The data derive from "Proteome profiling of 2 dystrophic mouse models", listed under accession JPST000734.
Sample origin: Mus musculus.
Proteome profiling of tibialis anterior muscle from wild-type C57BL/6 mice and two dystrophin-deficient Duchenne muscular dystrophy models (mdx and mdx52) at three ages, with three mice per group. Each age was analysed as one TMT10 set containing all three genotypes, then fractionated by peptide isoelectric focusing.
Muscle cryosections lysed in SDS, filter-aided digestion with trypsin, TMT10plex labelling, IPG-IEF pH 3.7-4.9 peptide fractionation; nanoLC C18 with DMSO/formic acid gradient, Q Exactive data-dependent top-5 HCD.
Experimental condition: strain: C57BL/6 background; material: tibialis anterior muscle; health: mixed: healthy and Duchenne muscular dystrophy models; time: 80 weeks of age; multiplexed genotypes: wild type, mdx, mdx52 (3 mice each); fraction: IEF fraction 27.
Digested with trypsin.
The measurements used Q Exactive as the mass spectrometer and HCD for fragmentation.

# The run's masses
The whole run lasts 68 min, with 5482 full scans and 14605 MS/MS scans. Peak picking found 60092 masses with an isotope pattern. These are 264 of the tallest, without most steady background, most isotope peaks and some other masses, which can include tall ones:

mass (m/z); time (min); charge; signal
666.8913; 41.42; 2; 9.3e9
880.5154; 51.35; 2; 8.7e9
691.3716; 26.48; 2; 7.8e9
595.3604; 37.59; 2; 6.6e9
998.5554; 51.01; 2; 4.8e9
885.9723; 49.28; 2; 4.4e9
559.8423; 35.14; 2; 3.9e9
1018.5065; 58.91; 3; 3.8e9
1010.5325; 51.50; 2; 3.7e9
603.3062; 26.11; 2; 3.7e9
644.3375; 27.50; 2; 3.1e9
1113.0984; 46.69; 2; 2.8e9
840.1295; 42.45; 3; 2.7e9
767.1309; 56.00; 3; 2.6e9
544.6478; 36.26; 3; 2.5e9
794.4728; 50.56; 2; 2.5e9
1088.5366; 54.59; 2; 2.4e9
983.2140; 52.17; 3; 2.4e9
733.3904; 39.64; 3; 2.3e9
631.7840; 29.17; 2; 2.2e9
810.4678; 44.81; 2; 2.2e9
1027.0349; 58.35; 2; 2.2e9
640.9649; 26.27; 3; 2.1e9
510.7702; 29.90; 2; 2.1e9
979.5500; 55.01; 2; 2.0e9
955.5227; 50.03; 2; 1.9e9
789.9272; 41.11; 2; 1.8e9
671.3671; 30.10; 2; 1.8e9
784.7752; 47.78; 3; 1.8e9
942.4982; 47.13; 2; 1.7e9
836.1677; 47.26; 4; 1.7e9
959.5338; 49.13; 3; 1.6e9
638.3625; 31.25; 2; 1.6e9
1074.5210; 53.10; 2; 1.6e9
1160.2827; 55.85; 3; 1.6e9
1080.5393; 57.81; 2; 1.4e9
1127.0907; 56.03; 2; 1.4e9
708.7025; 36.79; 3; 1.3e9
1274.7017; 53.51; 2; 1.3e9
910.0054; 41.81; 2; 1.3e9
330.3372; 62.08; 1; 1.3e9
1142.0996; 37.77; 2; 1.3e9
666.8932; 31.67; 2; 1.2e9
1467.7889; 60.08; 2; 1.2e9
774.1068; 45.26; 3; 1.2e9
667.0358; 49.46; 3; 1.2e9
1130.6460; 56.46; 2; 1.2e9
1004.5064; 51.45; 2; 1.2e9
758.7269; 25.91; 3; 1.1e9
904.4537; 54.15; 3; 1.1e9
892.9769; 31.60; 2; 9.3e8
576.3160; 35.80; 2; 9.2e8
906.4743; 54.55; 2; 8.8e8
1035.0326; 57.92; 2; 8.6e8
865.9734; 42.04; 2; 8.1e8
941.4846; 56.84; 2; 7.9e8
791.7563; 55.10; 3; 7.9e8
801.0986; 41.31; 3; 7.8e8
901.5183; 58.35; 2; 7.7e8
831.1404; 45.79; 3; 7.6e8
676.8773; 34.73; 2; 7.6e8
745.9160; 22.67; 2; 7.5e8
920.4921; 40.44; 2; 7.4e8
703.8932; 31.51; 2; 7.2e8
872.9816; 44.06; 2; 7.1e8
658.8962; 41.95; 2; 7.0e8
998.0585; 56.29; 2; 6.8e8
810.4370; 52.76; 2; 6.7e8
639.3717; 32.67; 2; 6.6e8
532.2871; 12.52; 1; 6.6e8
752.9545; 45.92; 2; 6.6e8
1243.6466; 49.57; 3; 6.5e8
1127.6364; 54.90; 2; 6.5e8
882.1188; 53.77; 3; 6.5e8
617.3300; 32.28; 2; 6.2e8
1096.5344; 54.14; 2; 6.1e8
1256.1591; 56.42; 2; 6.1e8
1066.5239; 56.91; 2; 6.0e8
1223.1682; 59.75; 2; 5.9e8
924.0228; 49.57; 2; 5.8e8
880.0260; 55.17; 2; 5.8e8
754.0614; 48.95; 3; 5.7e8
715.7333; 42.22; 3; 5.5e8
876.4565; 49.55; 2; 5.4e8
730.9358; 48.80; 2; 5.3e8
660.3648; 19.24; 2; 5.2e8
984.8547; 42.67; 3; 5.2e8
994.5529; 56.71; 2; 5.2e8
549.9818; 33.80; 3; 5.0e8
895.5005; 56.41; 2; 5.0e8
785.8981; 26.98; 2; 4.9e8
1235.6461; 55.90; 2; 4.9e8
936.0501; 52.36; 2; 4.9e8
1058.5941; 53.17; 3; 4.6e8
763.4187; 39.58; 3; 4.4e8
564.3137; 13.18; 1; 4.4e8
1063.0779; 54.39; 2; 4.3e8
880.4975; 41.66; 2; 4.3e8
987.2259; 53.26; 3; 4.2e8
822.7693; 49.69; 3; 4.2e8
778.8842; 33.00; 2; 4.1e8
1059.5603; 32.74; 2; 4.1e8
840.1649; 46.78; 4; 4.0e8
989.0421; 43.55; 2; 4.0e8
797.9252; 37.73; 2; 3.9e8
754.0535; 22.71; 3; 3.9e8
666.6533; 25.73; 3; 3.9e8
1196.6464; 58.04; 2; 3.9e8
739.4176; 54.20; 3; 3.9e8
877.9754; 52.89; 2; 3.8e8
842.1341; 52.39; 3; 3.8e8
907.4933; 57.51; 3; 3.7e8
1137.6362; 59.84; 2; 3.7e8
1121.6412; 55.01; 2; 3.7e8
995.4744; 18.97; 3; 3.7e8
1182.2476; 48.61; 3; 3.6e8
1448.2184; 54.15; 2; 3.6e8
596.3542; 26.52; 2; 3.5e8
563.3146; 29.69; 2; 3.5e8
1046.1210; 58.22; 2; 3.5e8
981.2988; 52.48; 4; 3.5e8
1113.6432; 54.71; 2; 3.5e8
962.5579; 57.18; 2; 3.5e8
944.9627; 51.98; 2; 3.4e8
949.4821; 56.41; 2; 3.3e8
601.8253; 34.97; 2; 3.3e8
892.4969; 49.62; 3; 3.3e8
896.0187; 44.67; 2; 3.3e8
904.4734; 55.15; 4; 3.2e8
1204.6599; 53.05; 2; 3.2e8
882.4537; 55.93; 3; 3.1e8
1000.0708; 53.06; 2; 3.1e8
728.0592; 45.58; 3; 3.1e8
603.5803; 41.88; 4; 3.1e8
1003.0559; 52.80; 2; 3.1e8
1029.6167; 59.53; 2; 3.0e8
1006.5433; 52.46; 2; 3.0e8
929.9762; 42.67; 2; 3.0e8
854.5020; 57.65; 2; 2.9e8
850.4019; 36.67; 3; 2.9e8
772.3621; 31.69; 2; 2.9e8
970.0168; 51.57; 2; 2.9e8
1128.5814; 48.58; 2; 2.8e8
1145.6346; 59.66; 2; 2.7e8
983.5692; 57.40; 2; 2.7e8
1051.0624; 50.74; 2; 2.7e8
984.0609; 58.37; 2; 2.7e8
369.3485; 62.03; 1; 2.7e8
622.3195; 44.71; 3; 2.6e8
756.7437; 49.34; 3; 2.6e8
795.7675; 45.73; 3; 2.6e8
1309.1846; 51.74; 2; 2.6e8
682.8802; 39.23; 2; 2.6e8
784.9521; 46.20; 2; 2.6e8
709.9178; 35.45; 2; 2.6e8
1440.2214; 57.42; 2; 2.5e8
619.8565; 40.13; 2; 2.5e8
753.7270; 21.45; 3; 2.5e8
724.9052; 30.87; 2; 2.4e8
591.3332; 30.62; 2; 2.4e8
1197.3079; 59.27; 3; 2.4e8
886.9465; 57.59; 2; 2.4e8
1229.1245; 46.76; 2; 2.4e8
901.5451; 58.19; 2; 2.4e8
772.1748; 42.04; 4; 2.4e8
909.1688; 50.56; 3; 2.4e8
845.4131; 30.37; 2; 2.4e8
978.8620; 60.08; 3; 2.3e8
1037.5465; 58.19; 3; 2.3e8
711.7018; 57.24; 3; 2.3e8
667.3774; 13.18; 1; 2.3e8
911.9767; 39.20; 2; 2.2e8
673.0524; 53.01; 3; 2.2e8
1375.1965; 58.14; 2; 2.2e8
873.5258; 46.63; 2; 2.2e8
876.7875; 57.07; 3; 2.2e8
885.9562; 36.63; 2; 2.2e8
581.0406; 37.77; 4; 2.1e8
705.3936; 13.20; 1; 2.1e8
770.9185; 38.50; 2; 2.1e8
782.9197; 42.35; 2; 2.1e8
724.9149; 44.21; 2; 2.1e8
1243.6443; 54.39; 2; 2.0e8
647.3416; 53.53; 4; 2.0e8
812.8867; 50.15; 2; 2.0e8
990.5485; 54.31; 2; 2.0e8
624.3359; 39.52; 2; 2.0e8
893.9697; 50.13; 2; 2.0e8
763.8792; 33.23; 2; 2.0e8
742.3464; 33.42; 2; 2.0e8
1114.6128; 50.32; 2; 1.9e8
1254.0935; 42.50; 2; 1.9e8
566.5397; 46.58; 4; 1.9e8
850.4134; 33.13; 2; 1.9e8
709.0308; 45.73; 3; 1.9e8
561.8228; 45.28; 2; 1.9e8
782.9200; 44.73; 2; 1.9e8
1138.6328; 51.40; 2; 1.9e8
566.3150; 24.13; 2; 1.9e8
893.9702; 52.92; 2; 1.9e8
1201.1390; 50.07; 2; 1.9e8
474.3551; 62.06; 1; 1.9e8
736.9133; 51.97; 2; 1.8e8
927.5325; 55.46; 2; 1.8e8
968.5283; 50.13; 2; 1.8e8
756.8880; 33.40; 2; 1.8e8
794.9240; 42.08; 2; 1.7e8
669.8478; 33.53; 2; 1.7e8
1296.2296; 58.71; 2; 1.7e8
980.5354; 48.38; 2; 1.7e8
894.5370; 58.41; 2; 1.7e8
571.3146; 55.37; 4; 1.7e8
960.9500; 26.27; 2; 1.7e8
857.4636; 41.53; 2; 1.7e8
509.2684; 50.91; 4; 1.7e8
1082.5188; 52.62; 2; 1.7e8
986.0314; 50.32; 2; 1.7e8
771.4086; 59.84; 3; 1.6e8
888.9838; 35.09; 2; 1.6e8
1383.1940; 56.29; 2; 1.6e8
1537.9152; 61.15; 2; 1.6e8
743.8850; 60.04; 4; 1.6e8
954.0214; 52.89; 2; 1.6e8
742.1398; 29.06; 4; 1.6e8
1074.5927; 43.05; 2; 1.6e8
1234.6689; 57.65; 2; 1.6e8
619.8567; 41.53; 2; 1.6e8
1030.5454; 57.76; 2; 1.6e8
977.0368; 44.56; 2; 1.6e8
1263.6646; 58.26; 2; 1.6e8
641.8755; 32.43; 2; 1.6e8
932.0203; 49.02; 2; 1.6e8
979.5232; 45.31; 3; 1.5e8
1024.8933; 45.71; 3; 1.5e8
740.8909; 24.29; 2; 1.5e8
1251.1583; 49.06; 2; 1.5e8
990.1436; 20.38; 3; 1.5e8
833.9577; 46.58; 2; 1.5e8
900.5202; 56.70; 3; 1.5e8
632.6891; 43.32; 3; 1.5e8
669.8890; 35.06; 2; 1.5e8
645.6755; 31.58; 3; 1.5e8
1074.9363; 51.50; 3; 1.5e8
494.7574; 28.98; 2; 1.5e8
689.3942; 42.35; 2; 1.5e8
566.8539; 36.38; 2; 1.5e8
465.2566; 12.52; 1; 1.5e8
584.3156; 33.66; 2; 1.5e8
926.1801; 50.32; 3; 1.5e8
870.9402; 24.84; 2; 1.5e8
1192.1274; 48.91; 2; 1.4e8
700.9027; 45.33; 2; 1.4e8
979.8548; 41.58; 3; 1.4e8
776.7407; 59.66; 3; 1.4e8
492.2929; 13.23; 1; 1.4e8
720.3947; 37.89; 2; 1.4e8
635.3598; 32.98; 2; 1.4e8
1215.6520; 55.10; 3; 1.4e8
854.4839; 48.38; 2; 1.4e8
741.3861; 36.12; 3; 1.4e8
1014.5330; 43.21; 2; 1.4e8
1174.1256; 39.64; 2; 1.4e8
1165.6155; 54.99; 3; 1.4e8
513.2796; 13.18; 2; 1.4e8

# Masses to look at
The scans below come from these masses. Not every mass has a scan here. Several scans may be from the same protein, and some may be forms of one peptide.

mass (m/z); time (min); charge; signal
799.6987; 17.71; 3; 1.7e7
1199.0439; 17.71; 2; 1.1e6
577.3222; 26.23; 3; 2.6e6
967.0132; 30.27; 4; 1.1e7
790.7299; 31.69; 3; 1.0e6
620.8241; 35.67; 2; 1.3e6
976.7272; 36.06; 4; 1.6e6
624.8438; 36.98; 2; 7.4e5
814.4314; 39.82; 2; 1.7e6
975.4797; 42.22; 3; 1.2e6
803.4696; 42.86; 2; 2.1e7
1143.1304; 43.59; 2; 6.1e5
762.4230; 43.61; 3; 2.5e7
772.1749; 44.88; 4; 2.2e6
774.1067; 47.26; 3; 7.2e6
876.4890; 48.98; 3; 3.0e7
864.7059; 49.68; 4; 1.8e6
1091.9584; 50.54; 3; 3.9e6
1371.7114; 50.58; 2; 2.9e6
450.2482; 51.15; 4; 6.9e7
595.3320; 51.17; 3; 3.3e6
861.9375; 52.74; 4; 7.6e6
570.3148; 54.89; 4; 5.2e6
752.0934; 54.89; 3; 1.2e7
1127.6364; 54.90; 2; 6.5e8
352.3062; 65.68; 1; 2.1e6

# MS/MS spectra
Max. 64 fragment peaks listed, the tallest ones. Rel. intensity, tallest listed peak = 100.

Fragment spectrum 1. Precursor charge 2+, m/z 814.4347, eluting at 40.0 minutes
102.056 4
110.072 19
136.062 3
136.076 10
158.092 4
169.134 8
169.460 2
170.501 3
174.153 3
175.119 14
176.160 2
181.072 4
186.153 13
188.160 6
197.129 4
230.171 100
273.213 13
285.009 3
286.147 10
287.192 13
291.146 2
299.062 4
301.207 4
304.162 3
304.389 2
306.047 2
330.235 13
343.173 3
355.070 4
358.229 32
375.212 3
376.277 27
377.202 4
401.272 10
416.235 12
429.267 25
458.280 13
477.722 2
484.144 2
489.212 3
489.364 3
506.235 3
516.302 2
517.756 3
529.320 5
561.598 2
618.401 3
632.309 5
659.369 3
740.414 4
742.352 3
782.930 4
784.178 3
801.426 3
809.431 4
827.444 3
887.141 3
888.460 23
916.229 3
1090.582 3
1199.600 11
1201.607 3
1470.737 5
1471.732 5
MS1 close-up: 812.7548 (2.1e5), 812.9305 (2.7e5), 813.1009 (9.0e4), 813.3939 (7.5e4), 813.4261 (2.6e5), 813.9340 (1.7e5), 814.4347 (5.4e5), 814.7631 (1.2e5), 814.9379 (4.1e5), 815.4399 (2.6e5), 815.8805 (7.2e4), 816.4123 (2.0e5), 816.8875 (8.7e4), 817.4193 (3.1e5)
Assignments: 136.076: immonium Y | 158.092: y1-NH3+ | 175.119: y1+ | 230.171: tag ion | 287.192: b1+ | 330.235: a2+ | 343.173: y3+ | 358.229: b2+ | 401.272: a3+ | 429.267: b3+ | 489.212: y4-NH3+ | 506.235: y4+ | 740.414: b6+ | 801.426: y7+ | 809.431: b7-H2O+ | 827.444: b7+ | 888.460: y8+ | 1199.600: y11+
Ranked matches:
* [TMT6plex]-GAAPVDSPVVYAD[Dehydrated]R, probability 85%

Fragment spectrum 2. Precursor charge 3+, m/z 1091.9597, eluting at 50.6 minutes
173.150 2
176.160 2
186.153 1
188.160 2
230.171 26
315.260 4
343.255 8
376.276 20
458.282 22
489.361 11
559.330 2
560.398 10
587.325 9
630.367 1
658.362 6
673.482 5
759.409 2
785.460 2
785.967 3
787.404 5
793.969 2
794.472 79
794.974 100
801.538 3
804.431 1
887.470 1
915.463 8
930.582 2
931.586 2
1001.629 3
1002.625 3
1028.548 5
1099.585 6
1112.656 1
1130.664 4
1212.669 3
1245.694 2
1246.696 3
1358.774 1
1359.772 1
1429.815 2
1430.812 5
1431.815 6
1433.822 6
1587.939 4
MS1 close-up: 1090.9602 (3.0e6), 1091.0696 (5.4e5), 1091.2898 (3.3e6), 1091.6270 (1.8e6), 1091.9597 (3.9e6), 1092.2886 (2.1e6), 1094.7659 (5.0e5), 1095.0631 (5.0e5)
Assignments: 230.171: tag ion | 376.276: y1+ | 489.361: y2+ | 560.398: y3+ | 673.482: y4+ | 801.538: y5+ | 930.582: y6+ | 931.586: y6+ isotope | 1001.629: y7+ | 1002.625: y7+ isotope | 1112.656: y8-H2O+ | 1130.664: y8+ | 1245.694: y9+ | 1246.696: y9+ isotope | 1358.774: y10+ | 1359.772: y10+ isotope
Ranked matches:
* [TMT6plex]-NMEQTVK[TMT6plex]DLQLRLDEAEQLALK[TMT6plex] via the M+1 peak, probability 98%

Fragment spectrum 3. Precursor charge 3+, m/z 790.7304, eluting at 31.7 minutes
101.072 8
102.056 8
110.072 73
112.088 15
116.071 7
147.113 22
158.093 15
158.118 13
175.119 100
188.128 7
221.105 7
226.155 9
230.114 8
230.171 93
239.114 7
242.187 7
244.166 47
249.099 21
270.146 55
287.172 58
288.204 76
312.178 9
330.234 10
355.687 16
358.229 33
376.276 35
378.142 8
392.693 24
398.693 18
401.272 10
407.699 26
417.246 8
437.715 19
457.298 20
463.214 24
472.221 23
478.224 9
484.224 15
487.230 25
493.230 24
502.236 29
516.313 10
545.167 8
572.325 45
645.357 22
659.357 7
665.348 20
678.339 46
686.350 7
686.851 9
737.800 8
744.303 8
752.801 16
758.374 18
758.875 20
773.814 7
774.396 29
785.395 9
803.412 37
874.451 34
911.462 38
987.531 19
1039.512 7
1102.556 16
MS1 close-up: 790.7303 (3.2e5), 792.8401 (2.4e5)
Assignments: 101.072: immonium Q | 102.056: immonium E | 110.072: immonium H | 112.088: immonium R-NH3 | 158.093: y1-NH3+ | 175.119: y1+ | 230.114: int(TQ) | 230.171: tag ion | 288.204: y2+ | 330.234: a1+ | 358.229: b1+ | 417.246: y3+ | 457.298: b2+ | 516.313: y4+ | 572.325: b3+ | 645.357: y5+ | 659.357: b4+ | 774.396: y6+ | 785.395: b6-H2O+ | 803.412: b6+ | 874.451: b7+ | 911.462: y7+ | 987.531: b8+ | 1039.512: y8+ | 1102.556: b9+
Ranked matches:
* [TMT6plex]-QVDSSGAIDTQQHEEVELR, probability 99%

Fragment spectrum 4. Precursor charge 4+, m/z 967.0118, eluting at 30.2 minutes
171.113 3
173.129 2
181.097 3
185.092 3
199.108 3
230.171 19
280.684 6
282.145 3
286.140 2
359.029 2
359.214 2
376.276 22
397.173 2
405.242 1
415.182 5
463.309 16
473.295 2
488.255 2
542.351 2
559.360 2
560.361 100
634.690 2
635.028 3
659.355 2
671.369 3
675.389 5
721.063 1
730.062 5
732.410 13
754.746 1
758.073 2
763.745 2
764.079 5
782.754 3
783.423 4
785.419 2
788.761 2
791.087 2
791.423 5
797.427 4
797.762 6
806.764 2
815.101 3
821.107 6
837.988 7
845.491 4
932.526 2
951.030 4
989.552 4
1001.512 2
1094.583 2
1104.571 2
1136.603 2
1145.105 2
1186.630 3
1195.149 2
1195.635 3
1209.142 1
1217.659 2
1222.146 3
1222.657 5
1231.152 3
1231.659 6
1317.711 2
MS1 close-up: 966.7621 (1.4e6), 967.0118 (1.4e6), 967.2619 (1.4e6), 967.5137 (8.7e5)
Assignments: 171.113: int(LG) | 181.097: int(PT-H2O) | 185.092: int(PS) | 199.108: int(PT) | 230.171: tag ion | 280.684: y3++ | 286.140: int(LGD) | 359.214: b1+ | 376.276: y1+ | 415.182: int(PTTN[Deamidated]) | 463.309: y2+ | 488.255: b2+ | 542.351: y3-H2O+ | 560.361: y3+ | 659.355: b7++ | 675.389: y4+ | 730.062: b13+++ | 732.410: y5+ | 763.745: b14+++ | 764.079: b14+++ isotope | 797.427: b15+++ | 797.762: b15+++ isotope | 821.107: b16+++ | 837.988: b8++ | 845.491: y6+ | 932.526: y7+ | 951.030: b10++ | 989.552: y8+ | 1094.583: b13++ | 1104.571: y9+ | 1136.603: b14-NH3++ | 1145.105: b14++ | 1186.630: b15-H2O++ | 1195.635: b15++ | 1222.146: b16-H2O++ | 1222.657: b16-H2O++ isotope | 1231.152: b16++ | 1231.659: b16++ isotope | 1317.711: b7+
Ranked matches:
* [TMT6plex]-EENK[TMT6plex]TQEK[TMT6plex]PEGTETTAPTTN[Deamidated]GSLGDPSK[TMT6plex] via the M+1 peak, probability 90%

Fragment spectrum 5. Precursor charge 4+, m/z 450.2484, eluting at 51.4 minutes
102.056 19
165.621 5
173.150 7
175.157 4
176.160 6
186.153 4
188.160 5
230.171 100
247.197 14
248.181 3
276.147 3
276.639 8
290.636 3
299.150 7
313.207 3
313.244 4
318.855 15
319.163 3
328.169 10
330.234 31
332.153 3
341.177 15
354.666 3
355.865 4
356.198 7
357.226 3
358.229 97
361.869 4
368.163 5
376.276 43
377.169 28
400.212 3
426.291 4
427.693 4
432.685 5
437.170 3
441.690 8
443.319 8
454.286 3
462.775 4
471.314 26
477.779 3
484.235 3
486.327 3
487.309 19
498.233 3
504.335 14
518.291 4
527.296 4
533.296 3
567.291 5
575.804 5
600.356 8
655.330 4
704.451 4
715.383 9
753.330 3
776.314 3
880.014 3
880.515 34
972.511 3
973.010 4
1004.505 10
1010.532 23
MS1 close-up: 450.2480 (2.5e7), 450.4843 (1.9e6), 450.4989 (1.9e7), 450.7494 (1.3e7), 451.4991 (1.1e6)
Assignments: 102.056: immonium E | 230.171: tag ion | 330.234: a1+ | 358.229: b1+ | 376.276: y1+ | 443.319: a2+ | 454.286: b2-NH3+ | 471.314: b2+ | 486.327: y2-H2O+ | 487.309: y2-NH3+ | 504.335: y2+ | 600.356: b3+ | 655.330: y9-H2O++ | 704.451: y4+ | 753.330: b4+
Ranked matches:
* [TMT6plex]-QLEDELVSLQK[TMT6plex] + a calcium ion in place of two protons (+37.947 Da) (site open), probability 90%

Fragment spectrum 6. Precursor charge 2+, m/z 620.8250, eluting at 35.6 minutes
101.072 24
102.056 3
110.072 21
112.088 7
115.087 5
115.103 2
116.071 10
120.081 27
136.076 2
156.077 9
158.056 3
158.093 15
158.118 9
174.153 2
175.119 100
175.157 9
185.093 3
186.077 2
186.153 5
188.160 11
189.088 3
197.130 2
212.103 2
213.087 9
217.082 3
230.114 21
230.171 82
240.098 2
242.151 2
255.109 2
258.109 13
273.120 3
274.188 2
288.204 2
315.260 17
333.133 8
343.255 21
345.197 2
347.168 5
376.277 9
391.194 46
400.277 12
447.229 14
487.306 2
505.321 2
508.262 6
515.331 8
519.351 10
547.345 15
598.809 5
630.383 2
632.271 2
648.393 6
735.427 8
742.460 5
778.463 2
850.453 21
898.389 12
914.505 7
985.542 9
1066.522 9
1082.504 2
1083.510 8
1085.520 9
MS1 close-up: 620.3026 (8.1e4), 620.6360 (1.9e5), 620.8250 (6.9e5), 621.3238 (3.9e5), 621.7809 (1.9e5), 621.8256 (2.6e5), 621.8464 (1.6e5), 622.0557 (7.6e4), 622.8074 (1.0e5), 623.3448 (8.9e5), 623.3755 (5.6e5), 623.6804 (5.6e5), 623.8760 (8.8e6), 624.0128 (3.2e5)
Assignments: 112.088: immonium R-NH3 | 120.081: immonium F | 158.093: y1-NH3+ | 175.119: y1+ | 189.088: int(TS) | 217.082: int(DT) | 230.171: tag ion | 273.120: y2-NH3+ | 315.260: a1+ | 343.255: b1+ | 391.194: y3+ | 400.277: b2+ | 519.351: a3+ | 547.345: b3+ | 630.383: b4-H2O+ | 648.393: b4+ | 735.427: b5+ | 850.453: b6+ | 898.389: y8+ | 1066.522: b8+
Ranked matches:
* [TMT6plex]-LGFTSDTDR, probability 99%

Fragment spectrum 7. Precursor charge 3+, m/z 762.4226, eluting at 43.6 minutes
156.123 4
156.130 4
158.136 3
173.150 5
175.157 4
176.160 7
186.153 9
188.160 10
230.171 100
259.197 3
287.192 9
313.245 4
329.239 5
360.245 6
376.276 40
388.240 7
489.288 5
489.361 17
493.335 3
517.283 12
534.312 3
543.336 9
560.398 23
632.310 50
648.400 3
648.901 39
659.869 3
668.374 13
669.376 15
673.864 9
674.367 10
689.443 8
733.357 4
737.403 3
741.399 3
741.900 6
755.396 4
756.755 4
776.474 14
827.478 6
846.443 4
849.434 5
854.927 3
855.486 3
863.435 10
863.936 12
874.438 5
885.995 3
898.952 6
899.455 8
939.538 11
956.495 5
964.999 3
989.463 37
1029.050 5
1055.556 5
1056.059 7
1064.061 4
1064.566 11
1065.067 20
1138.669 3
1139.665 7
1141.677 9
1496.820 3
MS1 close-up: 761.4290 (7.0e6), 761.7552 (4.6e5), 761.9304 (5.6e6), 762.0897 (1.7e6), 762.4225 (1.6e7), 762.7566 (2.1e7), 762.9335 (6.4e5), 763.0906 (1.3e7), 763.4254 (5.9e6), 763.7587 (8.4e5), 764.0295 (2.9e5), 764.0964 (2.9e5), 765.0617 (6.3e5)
Assignments: 230.171: tag ion | 259.197: a1+ | 287.192: b1+ | 360.245: a2+ | 376.276: y1+ | 388.240: b2+ | 489.288: a3+ | 489.361: y2+ | 517.283: b3+ | 560.398: y3+ | 632.310: b4+ | 648.901: y7++ | 673.864: b8++ | 674.367: b8++ isotope | 689.443: y4+ | 737.403: int(K[TMT6plex]YSE) | 755.396: b9++ | 776.474: y5+ | 827.478: y10++ | 846.443: a6+ | 854.927: b11-NH3++ | 863.435: b11++ | 863.936: b11++ isotope | 874.438: b6+ | 898.952: b12++ | 899.455: b12++ isotope | 939.538: y6+ | 989.463: b7+
Ranked matches:
* [TMT6plex]-GTEDELDK[TMT6plex]YSEALK[TMT6plex], probability 99%

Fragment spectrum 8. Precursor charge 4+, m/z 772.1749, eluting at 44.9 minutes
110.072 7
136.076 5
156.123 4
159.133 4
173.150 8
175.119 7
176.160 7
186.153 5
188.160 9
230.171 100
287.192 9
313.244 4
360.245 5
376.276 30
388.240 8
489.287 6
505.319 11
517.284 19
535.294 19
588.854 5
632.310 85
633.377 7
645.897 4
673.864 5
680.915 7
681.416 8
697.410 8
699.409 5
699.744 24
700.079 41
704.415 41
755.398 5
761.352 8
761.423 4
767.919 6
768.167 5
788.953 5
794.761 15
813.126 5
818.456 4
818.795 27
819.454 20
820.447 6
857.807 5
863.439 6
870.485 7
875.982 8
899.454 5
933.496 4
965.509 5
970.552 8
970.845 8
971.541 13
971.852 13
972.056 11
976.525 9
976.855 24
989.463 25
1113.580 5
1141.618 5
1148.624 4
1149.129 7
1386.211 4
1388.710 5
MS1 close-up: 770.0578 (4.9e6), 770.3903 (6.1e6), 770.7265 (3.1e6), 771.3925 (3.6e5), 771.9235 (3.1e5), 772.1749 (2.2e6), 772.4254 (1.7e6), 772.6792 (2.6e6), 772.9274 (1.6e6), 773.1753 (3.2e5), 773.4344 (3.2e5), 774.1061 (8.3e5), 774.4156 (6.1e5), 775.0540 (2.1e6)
Relative to scan 7, the neutral mass is about 800.42 Da heavier. Recurring here: that scan's b2+, b3+, b4+, b7+, b8++, b9++, b11++ and y1+.
Assignments: 136.076: immonium Y | 230.171: tag ion | 287.192: b1+ | 360.245: a2+ | 376.276: y1+ | 388.240: b2+ | 489.287: a3+ | 505.319: y2+ | 517.284: b3+ | 588.854: y6++ | 632.310: b4+ | 633.377: y3+ | 673.864: b8++ | 680.915: y8++ | 681.416: y8++ isotope | 699.744: y12+++ | 700.079: y12+++ isotope | 704.415: y4+ | 755.398: b9++ | 761.352: b5+ | 767.919: parent-NH3++++ | 768.167: parent-NH3++++ isotope | 788.953: y10++ | 794.761: b15+++ | 818.795: y15+++ | 863.439: b11++ | 870.485: y11++ | 989.463: b7+
Ranked matches:
* [TMT6plex]-GTEDELDK[TMT6plex]YSEALK[TMT6plex]DAQEK[TMT6plex], probability 99%

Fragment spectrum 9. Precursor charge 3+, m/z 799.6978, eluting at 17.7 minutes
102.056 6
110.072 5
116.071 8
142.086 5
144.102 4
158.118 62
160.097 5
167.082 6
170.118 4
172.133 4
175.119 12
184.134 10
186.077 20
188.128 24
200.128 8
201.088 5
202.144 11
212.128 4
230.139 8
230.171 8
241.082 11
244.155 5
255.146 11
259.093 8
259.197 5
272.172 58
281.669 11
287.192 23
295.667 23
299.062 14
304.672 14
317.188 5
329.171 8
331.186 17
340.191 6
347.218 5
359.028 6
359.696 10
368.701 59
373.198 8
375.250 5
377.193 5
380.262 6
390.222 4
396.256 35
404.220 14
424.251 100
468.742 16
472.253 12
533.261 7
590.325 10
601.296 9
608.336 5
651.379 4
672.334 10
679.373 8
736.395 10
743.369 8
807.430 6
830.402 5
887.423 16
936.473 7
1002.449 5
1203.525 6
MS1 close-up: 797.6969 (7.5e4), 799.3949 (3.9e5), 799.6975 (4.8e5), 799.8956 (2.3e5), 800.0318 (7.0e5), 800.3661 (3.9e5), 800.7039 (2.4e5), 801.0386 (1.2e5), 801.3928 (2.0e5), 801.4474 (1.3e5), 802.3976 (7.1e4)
Assignments: 102.056: immonium E | 110.072: immonium H | 175.119: y1+ | 201.088: int(AE) | 230.171: tag ion | 241.082: int(EE-H2O) | 255.146: y2-NH3+ | 259.093: int(EE) | 259.197: a1+ | 272.172: y2+ | 287.192: b1+ | 295.667: b4-H2O++ | 304.672: b4++ | 331.186: b5-H2O++ | 340.191: b5++ | 359.696: b6-H2O++ | 368.701: b6++ | 396.256: a2+ | 404.220: b7++ | 424.251: b2+ | 468.742: b8++ | 472.253: y4+ | 533.261: b9++ | 590.325: b4-H2O+ | 601.296: y5+ | 608.336: b4+ | 651.379: a5+ | 672.334: y6+ | 679.373: b5+ | 736.395: b6+ | 743.369: y7+ | 807.430: b7+ | 830.402: y8+ | 887.423: y9+ | 936.473: b8+ | 1002.449: y10+ | 1203.525: y13+
Ranked matches:
* [TMT6plex]-GHPSAGAEEEGGSDGSAAEAEPR, probability 99%

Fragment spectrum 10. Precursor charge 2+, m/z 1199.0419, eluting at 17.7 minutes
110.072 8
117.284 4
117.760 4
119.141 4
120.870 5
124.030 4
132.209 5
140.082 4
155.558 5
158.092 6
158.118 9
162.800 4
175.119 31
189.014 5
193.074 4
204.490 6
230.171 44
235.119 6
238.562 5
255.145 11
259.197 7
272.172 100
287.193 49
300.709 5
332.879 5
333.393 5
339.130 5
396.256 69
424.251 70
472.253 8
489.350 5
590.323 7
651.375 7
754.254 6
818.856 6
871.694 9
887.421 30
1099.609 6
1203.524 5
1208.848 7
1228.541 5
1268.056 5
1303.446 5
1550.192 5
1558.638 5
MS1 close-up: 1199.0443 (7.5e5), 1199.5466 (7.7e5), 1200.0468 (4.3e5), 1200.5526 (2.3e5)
Same neutral mass as scan 9, at another charge and at about the same time. The peaks in common include scan 9's b1+, b2+, y1+, y2+, y4+, y9+ and y13+.
Assignments: 110.072: immonium H | 158.092: y1-NH3+ | 175.119: y1+ | 230.171: tag ion | 235.119: int(HP) | 255.145: y2-NH3+ | 259.197: a1+ | 272.172: y2+ | 287.193: b1+ | 396.256: a2+ | 424.251: b2+ | 472.253: y4+ | 590.323: b4-H2O+ | 818.856: b16-H2O++ | 887.421: y9+ | 1203.524: y13+
Ranked matches:
* [TMT6plex]-GHPSAGAEEEGGSDGSAAEAEPR, probability 90%

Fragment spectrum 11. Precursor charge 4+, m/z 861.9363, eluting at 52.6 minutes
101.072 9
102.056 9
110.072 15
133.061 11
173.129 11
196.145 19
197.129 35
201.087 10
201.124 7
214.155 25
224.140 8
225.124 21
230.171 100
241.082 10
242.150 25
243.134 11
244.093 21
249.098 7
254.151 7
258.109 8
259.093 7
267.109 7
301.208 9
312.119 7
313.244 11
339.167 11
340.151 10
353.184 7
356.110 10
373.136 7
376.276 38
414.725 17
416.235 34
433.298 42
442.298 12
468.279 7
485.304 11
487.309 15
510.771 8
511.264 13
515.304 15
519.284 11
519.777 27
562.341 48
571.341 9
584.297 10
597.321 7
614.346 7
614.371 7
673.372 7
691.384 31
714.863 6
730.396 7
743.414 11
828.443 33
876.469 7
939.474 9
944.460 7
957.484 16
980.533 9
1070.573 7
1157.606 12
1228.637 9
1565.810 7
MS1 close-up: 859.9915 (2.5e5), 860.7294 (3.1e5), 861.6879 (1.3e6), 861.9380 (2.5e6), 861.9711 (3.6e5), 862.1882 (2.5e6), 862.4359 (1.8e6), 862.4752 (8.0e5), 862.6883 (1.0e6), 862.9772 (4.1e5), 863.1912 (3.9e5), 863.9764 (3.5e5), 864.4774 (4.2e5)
Assignments: 101.072: immonium Q | 102.056: immonium E | 110.072: immonium H | 230.171: tag ion | 376.276: y1+ | 414.725: y5++ | 433.298: y2+ | 562.341: y3+ | 673.372: y4-H2O+ | 691.384: y4+ | 714.863: y11++ | 828.443: y5+ | 939.474: y6-H2O+ | 957.484: y6+ | 1070.573: y7+ | 1157.606: y8+ | 1228.637: y9+
Ranked matches:
* [TMT6plex]-EQEK[TMT6plex]C[Carbamidomethyl]ELQAALEEAEASLEHEEGK[TMT6plex], probability 45%
* [TMT6plex]-EQEK[TMT6plex]C[Carbamidomethyl]EIQAALEEAEASLEHEEGK[TMT6plex], probability 45%
These differ only by I and L, which have the same mass.

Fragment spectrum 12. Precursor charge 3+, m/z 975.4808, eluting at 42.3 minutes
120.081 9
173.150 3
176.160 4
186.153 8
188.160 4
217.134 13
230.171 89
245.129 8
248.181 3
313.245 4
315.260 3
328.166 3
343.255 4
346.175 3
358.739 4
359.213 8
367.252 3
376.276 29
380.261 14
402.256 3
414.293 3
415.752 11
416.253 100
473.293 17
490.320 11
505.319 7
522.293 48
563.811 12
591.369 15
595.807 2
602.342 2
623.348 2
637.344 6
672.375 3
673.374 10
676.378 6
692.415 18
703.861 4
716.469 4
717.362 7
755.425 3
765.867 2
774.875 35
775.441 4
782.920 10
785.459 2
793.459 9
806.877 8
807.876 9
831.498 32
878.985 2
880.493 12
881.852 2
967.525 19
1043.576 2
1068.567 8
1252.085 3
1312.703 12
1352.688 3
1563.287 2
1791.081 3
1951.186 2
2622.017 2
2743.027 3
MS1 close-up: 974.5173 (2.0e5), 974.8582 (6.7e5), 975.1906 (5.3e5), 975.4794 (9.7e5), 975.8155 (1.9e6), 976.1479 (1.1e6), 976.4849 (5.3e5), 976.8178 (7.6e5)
Assignments: 120.081: immonium F | 217.134: int(PF-CO) | 230.171: tag ion | 245.129: int(PF) | 328.166: int(PFT-H2O) | 346.175: int(PFT) | 358.739: b2++ | 359.213: b1+ | 376.276: y1+ | 416.253: b3++ | 473.293: y2-NH3+ | 490.320: y2+ | 522.293: b5++ | 591.369: y3+ | 595.807: b6++ | 692.415: y4+ | 716.469: b2+ | 793.459: y5+ | 806.877: b9++ | 831.498: b3+ | 880.493: y6+ | 967.525: y7+ | 1043.576: b5+ | 1068.567: y8+ | 1312.703: y10+
Ranked matches:
* [TMT6plex]-EK[TMT6plex]DPDM[Oxidation]FC[Carbamidomethyl]DPFTSSTTTNK[TMT6plex], probability 99%

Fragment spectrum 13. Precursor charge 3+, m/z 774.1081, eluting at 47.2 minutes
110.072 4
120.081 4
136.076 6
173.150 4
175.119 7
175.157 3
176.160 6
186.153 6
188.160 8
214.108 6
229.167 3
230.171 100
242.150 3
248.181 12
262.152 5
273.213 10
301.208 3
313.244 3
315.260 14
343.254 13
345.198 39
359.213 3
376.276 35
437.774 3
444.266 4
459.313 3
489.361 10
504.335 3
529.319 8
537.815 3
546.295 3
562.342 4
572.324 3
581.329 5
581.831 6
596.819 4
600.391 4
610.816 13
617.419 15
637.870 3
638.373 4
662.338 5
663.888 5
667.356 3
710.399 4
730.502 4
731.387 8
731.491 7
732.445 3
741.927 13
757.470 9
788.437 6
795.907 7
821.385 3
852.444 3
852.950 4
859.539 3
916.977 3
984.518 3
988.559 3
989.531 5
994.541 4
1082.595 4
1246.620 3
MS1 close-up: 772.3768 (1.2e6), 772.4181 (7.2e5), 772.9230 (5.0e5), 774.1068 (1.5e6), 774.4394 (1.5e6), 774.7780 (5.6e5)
Assignments: 230.171: tag ion | 345.198: b1+ | 376.276: y1+ | 489.361: y2+ | 546.295: b5++ | 600.391: y3-NH3+ | 610.816: b6++ | 617.419: y3+ | 667.356: b7++ | 730.502: y4+ | 731.387: b8++ | 795.907: b9++ | 852.444: b10++ | 852.950: b10++ isotope | 859.539: y5+ | 988.559: y12++
Ranked matches:
* [TMT6plex]-DEEK[TMT6plex]MELQEIQLK[TMT6plex], probability 50%
* [TMT6plex]-DEEK[TMT6plex]MEIQEIQLK[TMT6plex], probability 50%
These differ only by I and L, which have the same mass.

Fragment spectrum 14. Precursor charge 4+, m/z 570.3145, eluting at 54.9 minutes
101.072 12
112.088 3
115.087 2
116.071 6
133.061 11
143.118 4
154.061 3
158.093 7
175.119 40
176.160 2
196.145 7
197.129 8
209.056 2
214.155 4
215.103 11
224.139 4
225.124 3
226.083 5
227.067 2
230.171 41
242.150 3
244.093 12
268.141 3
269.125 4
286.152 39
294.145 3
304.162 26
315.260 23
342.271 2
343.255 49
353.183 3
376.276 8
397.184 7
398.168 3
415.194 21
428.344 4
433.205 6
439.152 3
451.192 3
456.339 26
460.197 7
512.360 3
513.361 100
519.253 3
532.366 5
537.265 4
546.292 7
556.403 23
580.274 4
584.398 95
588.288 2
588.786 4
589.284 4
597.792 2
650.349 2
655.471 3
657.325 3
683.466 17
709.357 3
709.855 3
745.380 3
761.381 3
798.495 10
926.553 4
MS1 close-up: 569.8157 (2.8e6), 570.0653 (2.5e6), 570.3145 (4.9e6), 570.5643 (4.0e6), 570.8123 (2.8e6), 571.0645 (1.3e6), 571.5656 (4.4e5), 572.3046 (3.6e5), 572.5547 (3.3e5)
Assignments: none made
Ranked matches: no reliable match

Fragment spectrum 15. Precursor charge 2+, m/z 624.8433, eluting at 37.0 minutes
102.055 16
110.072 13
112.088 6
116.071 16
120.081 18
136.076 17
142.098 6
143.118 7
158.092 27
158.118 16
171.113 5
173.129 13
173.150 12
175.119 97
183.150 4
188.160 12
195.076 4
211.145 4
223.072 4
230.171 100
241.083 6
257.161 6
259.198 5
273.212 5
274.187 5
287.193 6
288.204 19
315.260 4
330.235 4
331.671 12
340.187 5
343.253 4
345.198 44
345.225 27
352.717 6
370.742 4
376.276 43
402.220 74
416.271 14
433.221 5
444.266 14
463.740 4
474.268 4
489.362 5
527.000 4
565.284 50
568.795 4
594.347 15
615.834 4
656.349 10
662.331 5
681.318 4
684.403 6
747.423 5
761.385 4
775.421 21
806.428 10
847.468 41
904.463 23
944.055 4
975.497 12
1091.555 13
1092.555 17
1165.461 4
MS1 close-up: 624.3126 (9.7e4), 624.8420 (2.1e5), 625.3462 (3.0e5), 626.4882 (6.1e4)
Assignments: 102.055: immonium E | 112.088: immonium R-NH3 | 136.076: immonium Y | 143.118: int(AV-CO) | 158.092: y1-NH3+ | 171.113: int(AV) | 175.119: y1+ | 183.150: int(PL-CO) | 211.145: int(PL) | 230.171: tag ion | 257.161: y2-NH3+ | 259.198: a1+ | 274.187: y2+ | 287.193: b1+ | 340.187: int(PLE) | 345.225: y3+ | 402.220: b2+ | 474.268: y4+ | 565.284: b3+ | 615.834: parent-H2O++ | 662.331: b4+ | 684.403: y6+ | 747.423: a5+ | 775.421: b5+ | 847.468: y7+ | 904.463: b6+ | 975.497: b7+
Ranked matches:
* [TMT6plex]-GDYPLEAVR, probability 99%

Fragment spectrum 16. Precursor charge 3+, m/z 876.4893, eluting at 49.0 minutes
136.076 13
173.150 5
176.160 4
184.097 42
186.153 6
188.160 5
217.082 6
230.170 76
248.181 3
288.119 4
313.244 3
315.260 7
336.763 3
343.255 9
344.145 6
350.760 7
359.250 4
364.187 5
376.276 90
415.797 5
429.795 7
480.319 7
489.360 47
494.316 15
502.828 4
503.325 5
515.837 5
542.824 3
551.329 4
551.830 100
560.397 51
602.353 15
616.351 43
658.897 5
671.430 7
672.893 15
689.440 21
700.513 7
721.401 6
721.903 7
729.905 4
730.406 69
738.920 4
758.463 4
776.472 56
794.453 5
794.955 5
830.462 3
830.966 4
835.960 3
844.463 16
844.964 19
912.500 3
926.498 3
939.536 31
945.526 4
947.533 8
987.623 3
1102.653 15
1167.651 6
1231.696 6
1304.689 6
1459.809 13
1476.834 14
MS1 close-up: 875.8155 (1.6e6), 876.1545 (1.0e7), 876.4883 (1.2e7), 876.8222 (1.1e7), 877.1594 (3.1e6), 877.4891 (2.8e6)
Assignments: 136.076: immonium Y | 217.082: int(SE) | 230.170: tag ion | 288.119: int(GTE) | 315.260: a1+ | 343.255: b1+ | 344.145: int(DK[Succinyl]) | 350.760: b2++ | 359.250: y1-NH3+ | 376.276: y1+ | 429.795: b4++ | 489.360: y2+ | 494.316: b5++ | 542.824: b6-H2O++ | 551.830: b6++ | 560.397: y3+ | 616.351: b7++ | 671.430: y4-H2O+ | 672.893: b8++ | 689.440: y4+ | 700.513: b2+ | 721.401: b9-H2O++ | 721.903: b9-H2O++ isotope | 730.406: b9++ | 758.463: y5-H2O+ | 776.472: y5+ | 844.463: b10++ | 844.964: b10++ isotope | 939.536: y6+ | 987.623: b5+ | 1102.653: b6+ | 1167.651: y7+ | 1231.696: b7+ | 1459.809: b9+
Ranked matches:
* [TMT6plex]-LK[TMT6plex]GTEDELDK[Succinyl]YSEALK[TMT6plex] via the M+1 peak, probability 90%

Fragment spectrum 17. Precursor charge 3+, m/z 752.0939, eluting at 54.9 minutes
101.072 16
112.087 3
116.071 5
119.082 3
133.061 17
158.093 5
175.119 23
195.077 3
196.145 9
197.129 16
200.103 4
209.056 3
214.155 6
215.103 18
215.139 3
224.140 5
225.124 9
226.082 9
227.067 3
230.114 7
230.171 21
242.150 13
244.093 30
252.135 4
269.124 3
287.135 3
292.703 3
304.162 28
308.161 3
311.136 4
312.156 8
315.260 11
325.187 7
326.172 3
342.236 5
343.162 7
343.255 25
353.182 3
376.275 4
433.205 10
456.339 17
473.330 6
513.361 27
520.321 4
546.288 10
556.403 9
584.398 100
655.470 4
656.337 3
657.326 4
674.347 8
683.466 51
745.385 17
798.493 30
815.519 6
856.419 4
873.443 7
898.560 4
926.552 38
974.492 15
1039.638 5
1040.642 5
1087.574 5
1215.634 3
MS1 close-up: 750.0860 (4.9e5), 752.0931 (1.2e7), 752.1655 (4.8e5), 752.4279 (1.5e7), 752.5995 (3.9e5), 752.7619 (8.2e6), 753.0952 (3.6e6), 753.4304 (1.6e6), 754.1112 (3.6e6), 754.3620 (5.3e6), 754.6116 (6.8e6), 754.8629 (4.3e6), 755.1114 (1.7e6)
Assignments: 101.072: immonium Q | 112.087: immonium R-NH3 | 158.093: y1-NH3+ | 175.119: y1+ | 197.129: int(LT-H2O) | 200.103: int(QA) | 214.155: int(QI-CO) | 215.103: int(VD) | 215.139: int(LT) | 230.114: int(TQ) | 230.171: tag ion | 242.150: int(QI) | 244.093: int(DQ) | 287.135: y2-NH3+ | 304.162: y2+ | 315.260: a1+ | 343.162: int(VDQ) | 343.255: b1+ | 433.205: y3+ | 456.339: b2+ | 513.361: b3+ | 546.288: y4+ | 556.403: a4+ | 584.398: b4+ | 655.470: a5+ | 656.337: y5-H2O+ | 657.326: y5-NH3+ | 674.347: y5+ | 683.466: b5+ | 745.385: y6+ | 798.493: b6+ | 856.419: y7-NH3+ | 873.443: y7+ | 898.560: a7+ | 926.552: b7+ | 974.492: y8+ | 1039.638: b8+ | 1040.642: b8+ isotope | 1087.574: y9+ | 1215.634: y10+
Ranked matches:
* [TMT6plex]-IIGAVDQIQLTQAQLEER, probability 99%

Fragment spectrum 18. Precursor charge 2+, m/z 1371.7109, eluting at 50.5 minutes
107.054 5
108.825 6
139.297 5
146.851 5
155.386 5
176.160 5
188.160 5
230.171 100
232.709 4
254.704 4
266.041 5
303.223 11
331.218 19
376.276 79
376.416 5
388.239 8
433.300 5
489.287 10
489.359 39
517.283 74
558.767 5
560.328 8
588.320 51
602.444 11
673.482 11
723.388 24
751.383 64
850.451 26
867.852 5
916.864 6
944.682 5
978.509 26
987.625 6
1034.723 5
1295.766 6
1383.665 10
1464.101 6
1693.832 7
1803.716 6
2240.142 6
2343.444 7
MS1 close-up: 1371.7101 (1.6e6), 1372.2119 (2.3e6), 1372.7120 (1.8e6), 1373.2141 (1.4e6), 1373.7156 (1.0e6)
Assignments: 230.171: tag ion | 303.223: a1+ | 331.218: b1+ | 376.276: y1+ | 388.239: b2+ | 489.287: a3+ | 489.359: y2+ | 517.283: b3+ | 560.328: a4+ | 588.320: b4+ | 602.444: y3+ | 673.482: y4+ | 723.388: a5+ | 751.383: b5+ | 850.451: b6+ | 978.509: b7+ | 1383.665: b10+
Ranked matches:
* [TMT6plex]-TGEAYVQFEEPEM[Oxidation]ANQALLK[TMT6plex], probability 99%

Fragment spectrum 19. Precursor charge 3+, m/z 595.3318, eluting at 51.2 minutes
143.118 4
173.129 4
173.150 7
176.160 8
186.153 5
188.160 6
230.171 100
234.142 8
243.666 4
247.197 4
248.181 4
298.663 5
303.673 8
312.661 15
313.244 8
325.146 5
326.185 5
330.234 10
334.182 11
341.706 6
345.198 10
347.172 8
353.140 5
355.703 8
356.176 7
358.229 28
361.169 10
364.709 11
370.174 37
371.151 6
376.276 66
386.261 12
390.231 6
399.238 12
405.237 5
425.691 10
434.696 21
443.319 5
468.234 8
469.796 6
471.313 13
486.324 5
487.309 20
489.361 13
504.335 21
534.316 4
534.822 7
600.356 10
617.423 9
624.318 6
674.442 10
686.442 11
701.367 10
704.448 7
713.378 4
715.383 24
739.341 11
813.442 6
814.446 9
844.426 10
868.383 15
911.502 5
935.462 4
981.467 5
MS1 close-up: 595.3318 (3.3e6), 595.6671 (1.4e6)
Against scan 5, this peptide measures about 13.99 Da lighter. The peaks in common include scan 5's b1+, b2+, y1+, y2+ and y4+. Shifted by that mass: that scan's b4+ to 739.341.
Assignments: 230.171: tag ion | 330.234: a1+ | 358.229: b1+ | 376.276: y1+ | 443.319: a2+ | 471.313: b2+ | 486.324: y2-H2O+ | 487.309: y2-NH3+ | 504.335: y2+ | 617.423: y3+ | 624.318: b3+ | 686.442: y4-H2O+ | 704.448: y4+ | 739.341: b4+ | 868.383: b5+ | 981.467: b6+
Ranked matches:
* [TMT6plex]-QLEDELVSLQK[TMT6plex] and an aluminium ion in place of three protons (+23.958 Da), position not fixed by the fragments, probability 90%

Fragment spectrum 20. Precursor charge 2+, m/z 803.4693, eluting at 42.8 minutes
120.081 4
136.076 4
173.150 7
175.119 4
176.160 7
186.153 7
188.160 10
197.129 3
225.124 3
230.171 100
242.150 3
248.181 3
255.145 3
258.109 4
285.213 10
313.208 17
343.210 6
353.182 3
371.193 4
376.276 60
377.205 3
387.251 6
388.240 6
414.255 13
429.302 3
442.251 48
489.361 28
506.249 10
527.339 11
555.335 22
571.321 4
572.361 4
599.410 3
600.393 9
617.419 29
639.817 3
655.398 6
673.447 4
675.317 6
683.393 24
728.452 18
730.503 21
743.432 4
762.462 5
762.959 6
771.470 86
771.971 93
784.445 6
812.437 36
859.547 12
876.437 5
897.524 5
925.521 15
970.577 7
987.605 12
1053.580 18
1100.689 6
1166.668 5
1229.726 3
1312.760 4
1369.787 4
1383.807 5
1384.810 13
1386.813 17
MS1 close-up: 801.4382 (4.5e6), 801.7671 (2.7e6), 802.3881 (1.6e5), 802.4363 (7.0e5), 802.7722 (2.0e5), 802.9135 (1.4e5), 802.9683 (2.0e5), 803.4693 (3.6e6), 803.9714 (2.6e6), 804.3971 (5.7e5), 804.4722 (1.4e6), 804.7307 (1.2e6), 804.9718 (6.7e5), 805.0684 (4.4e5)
Assignments: 230.171: tag ion | 353.182: int(ELQ-H2O) | 371.193: int(ELQ) | 376.276: y1+ | 377.205: b1+ | 442.251: b2-CH4SO+ | 489.361: y2+ | 506.249: b2+ | 555.335: b3-CH4SO+ | 599.410: y3-H2O+ | 600.393: y3-NH3+ | 617.419: y3+ | 683.393: b4-CH4SO+ | 730.503: y4+ | 771.470: parent-CH4SO++ | 771.971: parent-CH4SO++ isotope | 812.437: b5-CH4SO+ | 859.547: y5+ | 876.437: b5+ | 925.521: b6-CH4SO+ | 970.577: y6-NH3+ | 987.605: y6+ | 1053.580: b7-CH4SO+ | 1100.689: y7+ | 1166.668: b8-CH4SO+ | 1229.726: y8+
Ranked matches:
* [TMT6plex]-M[Oxidation]ELQEIQLK[TMT6plex], probability 50%
* [TMT6plex]-M[Oxidation]EIQEIQLK[TMT6plex], probability 50%
These differ only by I and L, which have the same mass.

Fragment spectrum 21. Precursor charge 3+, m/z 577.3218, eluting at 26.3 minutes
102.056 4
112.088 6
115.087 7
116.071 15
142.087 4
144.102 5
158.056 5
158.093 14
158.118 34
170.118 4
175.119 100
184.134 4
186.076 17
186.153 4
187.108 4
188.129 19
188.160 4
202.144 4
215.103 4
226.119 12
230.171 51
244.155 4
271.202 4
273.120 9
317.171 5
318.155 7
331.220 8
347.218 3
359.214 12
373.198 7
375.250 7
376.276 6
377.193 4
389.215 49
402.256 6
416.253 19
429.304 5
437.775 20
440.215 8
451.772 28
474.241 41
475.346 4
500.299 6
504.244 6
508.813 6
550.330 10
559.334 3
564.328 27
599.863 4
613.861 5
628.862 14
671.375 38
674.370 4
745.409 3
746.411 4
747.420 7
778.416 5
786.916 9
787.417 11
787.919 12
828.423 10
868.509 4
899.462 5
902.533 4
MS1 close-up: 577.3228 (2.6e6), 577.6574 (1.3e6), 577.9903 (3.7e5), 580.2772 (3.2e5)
Assignments: 102.056: immonium E | 112.088: immonium R-NH3 | 158.093: y1-NH3+ | 175.119: y1+ | 187.108: int(VD-CO) | 215.103: int(VD) | 226.119: int(PQ) | 230.171: tag ion | 273.120: y2-NH3+ | 331.220: a1+ | 359.214: b1+ | 389.215: y3+ | 416.253: b3++ | 429.304: int(K[TMT6plex]A) | 440.215: int(PQVD) | 451.772: b4++ | 474.241: b2+ | 500.299: b5++ | 504.244: y4+ | 564.328: b6++ | 613.861: b7++ | 628.862: y9++ | 671.375: b8++ | 828.423: y7+ | 899.462: y8+ | 902.533: b4+
Ranked matches:
* [TMT6plex]-EDK[TMT6plex]APQVDVDR, probability 99%

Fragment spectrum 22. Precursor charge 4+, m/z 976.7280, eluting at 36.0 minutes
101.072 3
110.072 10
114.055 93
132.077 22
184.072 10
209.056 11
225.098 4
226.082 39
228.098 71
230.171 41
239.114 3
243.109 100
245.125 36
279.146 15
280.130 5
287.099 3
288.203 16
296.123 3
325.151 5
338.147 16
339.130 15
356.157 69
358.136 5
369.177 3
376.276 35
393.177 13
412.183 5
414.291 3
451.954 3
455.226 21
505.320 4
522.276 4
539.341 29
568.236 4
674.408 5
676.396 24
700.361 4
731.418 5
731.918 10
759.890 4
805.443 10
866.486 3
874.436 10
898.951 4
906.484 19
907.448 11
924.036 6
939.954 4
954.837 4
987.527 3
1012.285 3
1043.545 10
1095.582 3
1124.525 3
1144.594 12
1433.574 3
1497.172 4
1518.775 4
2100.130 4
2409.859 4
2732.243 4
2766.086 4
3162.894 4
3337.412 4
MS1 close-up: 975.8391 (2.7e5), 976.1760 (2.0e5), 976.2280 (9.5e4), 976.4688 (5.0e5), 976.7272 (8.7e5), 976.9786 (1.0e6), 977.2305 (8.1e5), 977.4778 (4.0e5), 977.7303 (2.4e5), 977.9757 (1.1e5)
Assignments: none made
Ranked matches: unidentified

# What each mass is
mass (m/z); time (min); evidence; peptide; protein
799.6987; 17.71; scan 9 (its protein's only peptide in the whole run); [TMT6plex]-GHPSAGAEEEGGSDGSAAEAEPR; Eif3b (rests on one peptide)
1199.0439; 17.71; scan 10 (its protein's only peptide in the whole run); [TMT6plex]-GHPSAGAEEEGGSDGSAAEAEPR; Eif3b (rests on one peptide)
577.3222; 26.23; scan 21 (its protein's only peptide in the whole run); [TMT6plex]-EDK[TMT6plex]APQVDVDR; Gars1 (rests on one peptide)
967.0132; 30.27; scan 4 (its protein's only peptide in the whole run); [TMT6plex]-EENK[TMT6plex]TQEK[TMT6plex]PEGTETTAPTTN[Deamidated]GSLGDPSK[TMT6plex] via the M+1 peak; Lmcd1 (rests on one peptide)
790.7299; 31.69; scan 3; [TMT6plex]-QVDSSGAIDTQQHEEVELR; Ank1
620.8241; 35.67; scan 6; [TMT6plex]-LGFTSDTDR; Ank1
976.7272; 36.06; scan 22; unassigned; -
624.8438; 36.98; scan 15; [TMT6plex]-GDYPLEAVR; Pkm
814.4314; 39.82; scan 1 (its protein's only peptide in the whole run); [TMT6plex]-GAAPVDSPVVYAD[Dehydrated]R; Lmcd1 (rests on one peptide)
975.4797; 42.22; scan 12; [TMT6plex]-EK[TMT6plex]DPDM[Oxidation]FC[Carbamidomethyl]DPFTSSTTTNK[TMT6plex]; Eps15
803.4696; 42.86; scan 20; [TMT6plex]-M[Oxidation]ELQEIQLK[TMT6plex] (I or L uncertain); Tpm1 (or a close relative)
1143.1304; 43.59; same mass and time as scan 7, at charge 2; [TMT6plex]-GTEDELDK[TMT6plex]YSEALK[TMT6plex]; Tpm1 (or a close relative)
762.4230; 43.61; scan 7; [TMT6plex]-GTEDELDK[TMT6plex]YSEALK[TMT6plex]; Tpm1 (or a close relative)
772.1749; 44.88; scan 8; [TMT6plex]-GTEDELDK[TMT6plex]YSEALK[TMT6plex]DAQEK[TMT6plex]; Tpm1 (or a close relative)
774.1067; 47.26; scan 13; [TMT6plex]-DEEK[TMT6plex]MELQEIQLK[TMT6plex] (I or L uncertain); Tpm1 (or a close relative)
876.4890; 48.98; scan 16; [TMT6plex]-LK[TMT6plex]GTEDELDK[Succinyl]YSEALK[TMT6plex] via the M+1 peak; Tpm1 (or a close relative)
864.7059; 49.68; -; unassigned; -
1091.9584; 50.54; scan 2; [TMT6plex]-NMEQTVK[TMT6plex]DLQLRLDEAEQLALK[TMT6plex] via the M+1 peak; Myh2
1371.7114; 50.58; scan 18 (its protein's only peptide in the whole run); [TMT6plex]-TGEAYVQFEEPEM[Oxidation]ANQALLK[TMT6plex]; Grsf1 (rests on one peptide)
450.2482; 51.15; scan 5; [TMT6plex]-QLEDELVSLQK[TMT6plex] with a calcium ion in place of two protons (+37.947 Da); the site is not settled; Tpm1
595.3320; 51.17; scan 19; [TMT6plex]-QLEDELVSLQK[TMT6plex] + an aluminium ion in place of three protons (+23.958 Da) (site open); Tpm1
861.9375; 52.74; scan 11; [TMT6plex]-EQEK[TMT6plex]C[Carbamidomethyl]ELQAALEEAEASLEHEEGK[TMT6plex] (I or L uncertain); Myh2 (or a close relative)
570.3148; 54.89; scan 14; unassigned; -
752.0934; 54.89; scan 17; [TMT6plex]-IIGAVDQIQLTQAQLEER; Cavin1
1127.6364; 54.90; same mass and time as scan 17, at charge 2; [TMT6plex]-IIGAVDQIQLTQAQLEER; Cavin1
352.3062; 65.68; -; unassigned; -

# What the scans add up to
- Scans 1 and 4: 2 peptides of LIM and cysteine-rich domains protein 1 (Lmcd1, Q8VEE1). These scans cover residues 210-237 and 248-261 of its 365 residues.
- Scans 2 and 11: 2 peptides of Myosin-2 (Myh2, G3UW82). These scans cover residues 1541-1564 and 1792-1813 of its 1942 residues. 1 of the peptides could also come from a close relative.
- Scans 3 and 6: 2 peptides of Ankyrin-1 (Ank1, Q02357). These scans cover residues 1390-1398 and 1816-1834 of its 1862 residues.
- Scans 5, 7, 8, 13, 16, 19 and 20: 6 peptides of Tropomyosin alpha-1 chain (Tpm1, P58771). These scans cover residues 38-48, 50-70 and 137-149 of its 284 residues. 5 of the peptides could also come from a close relative.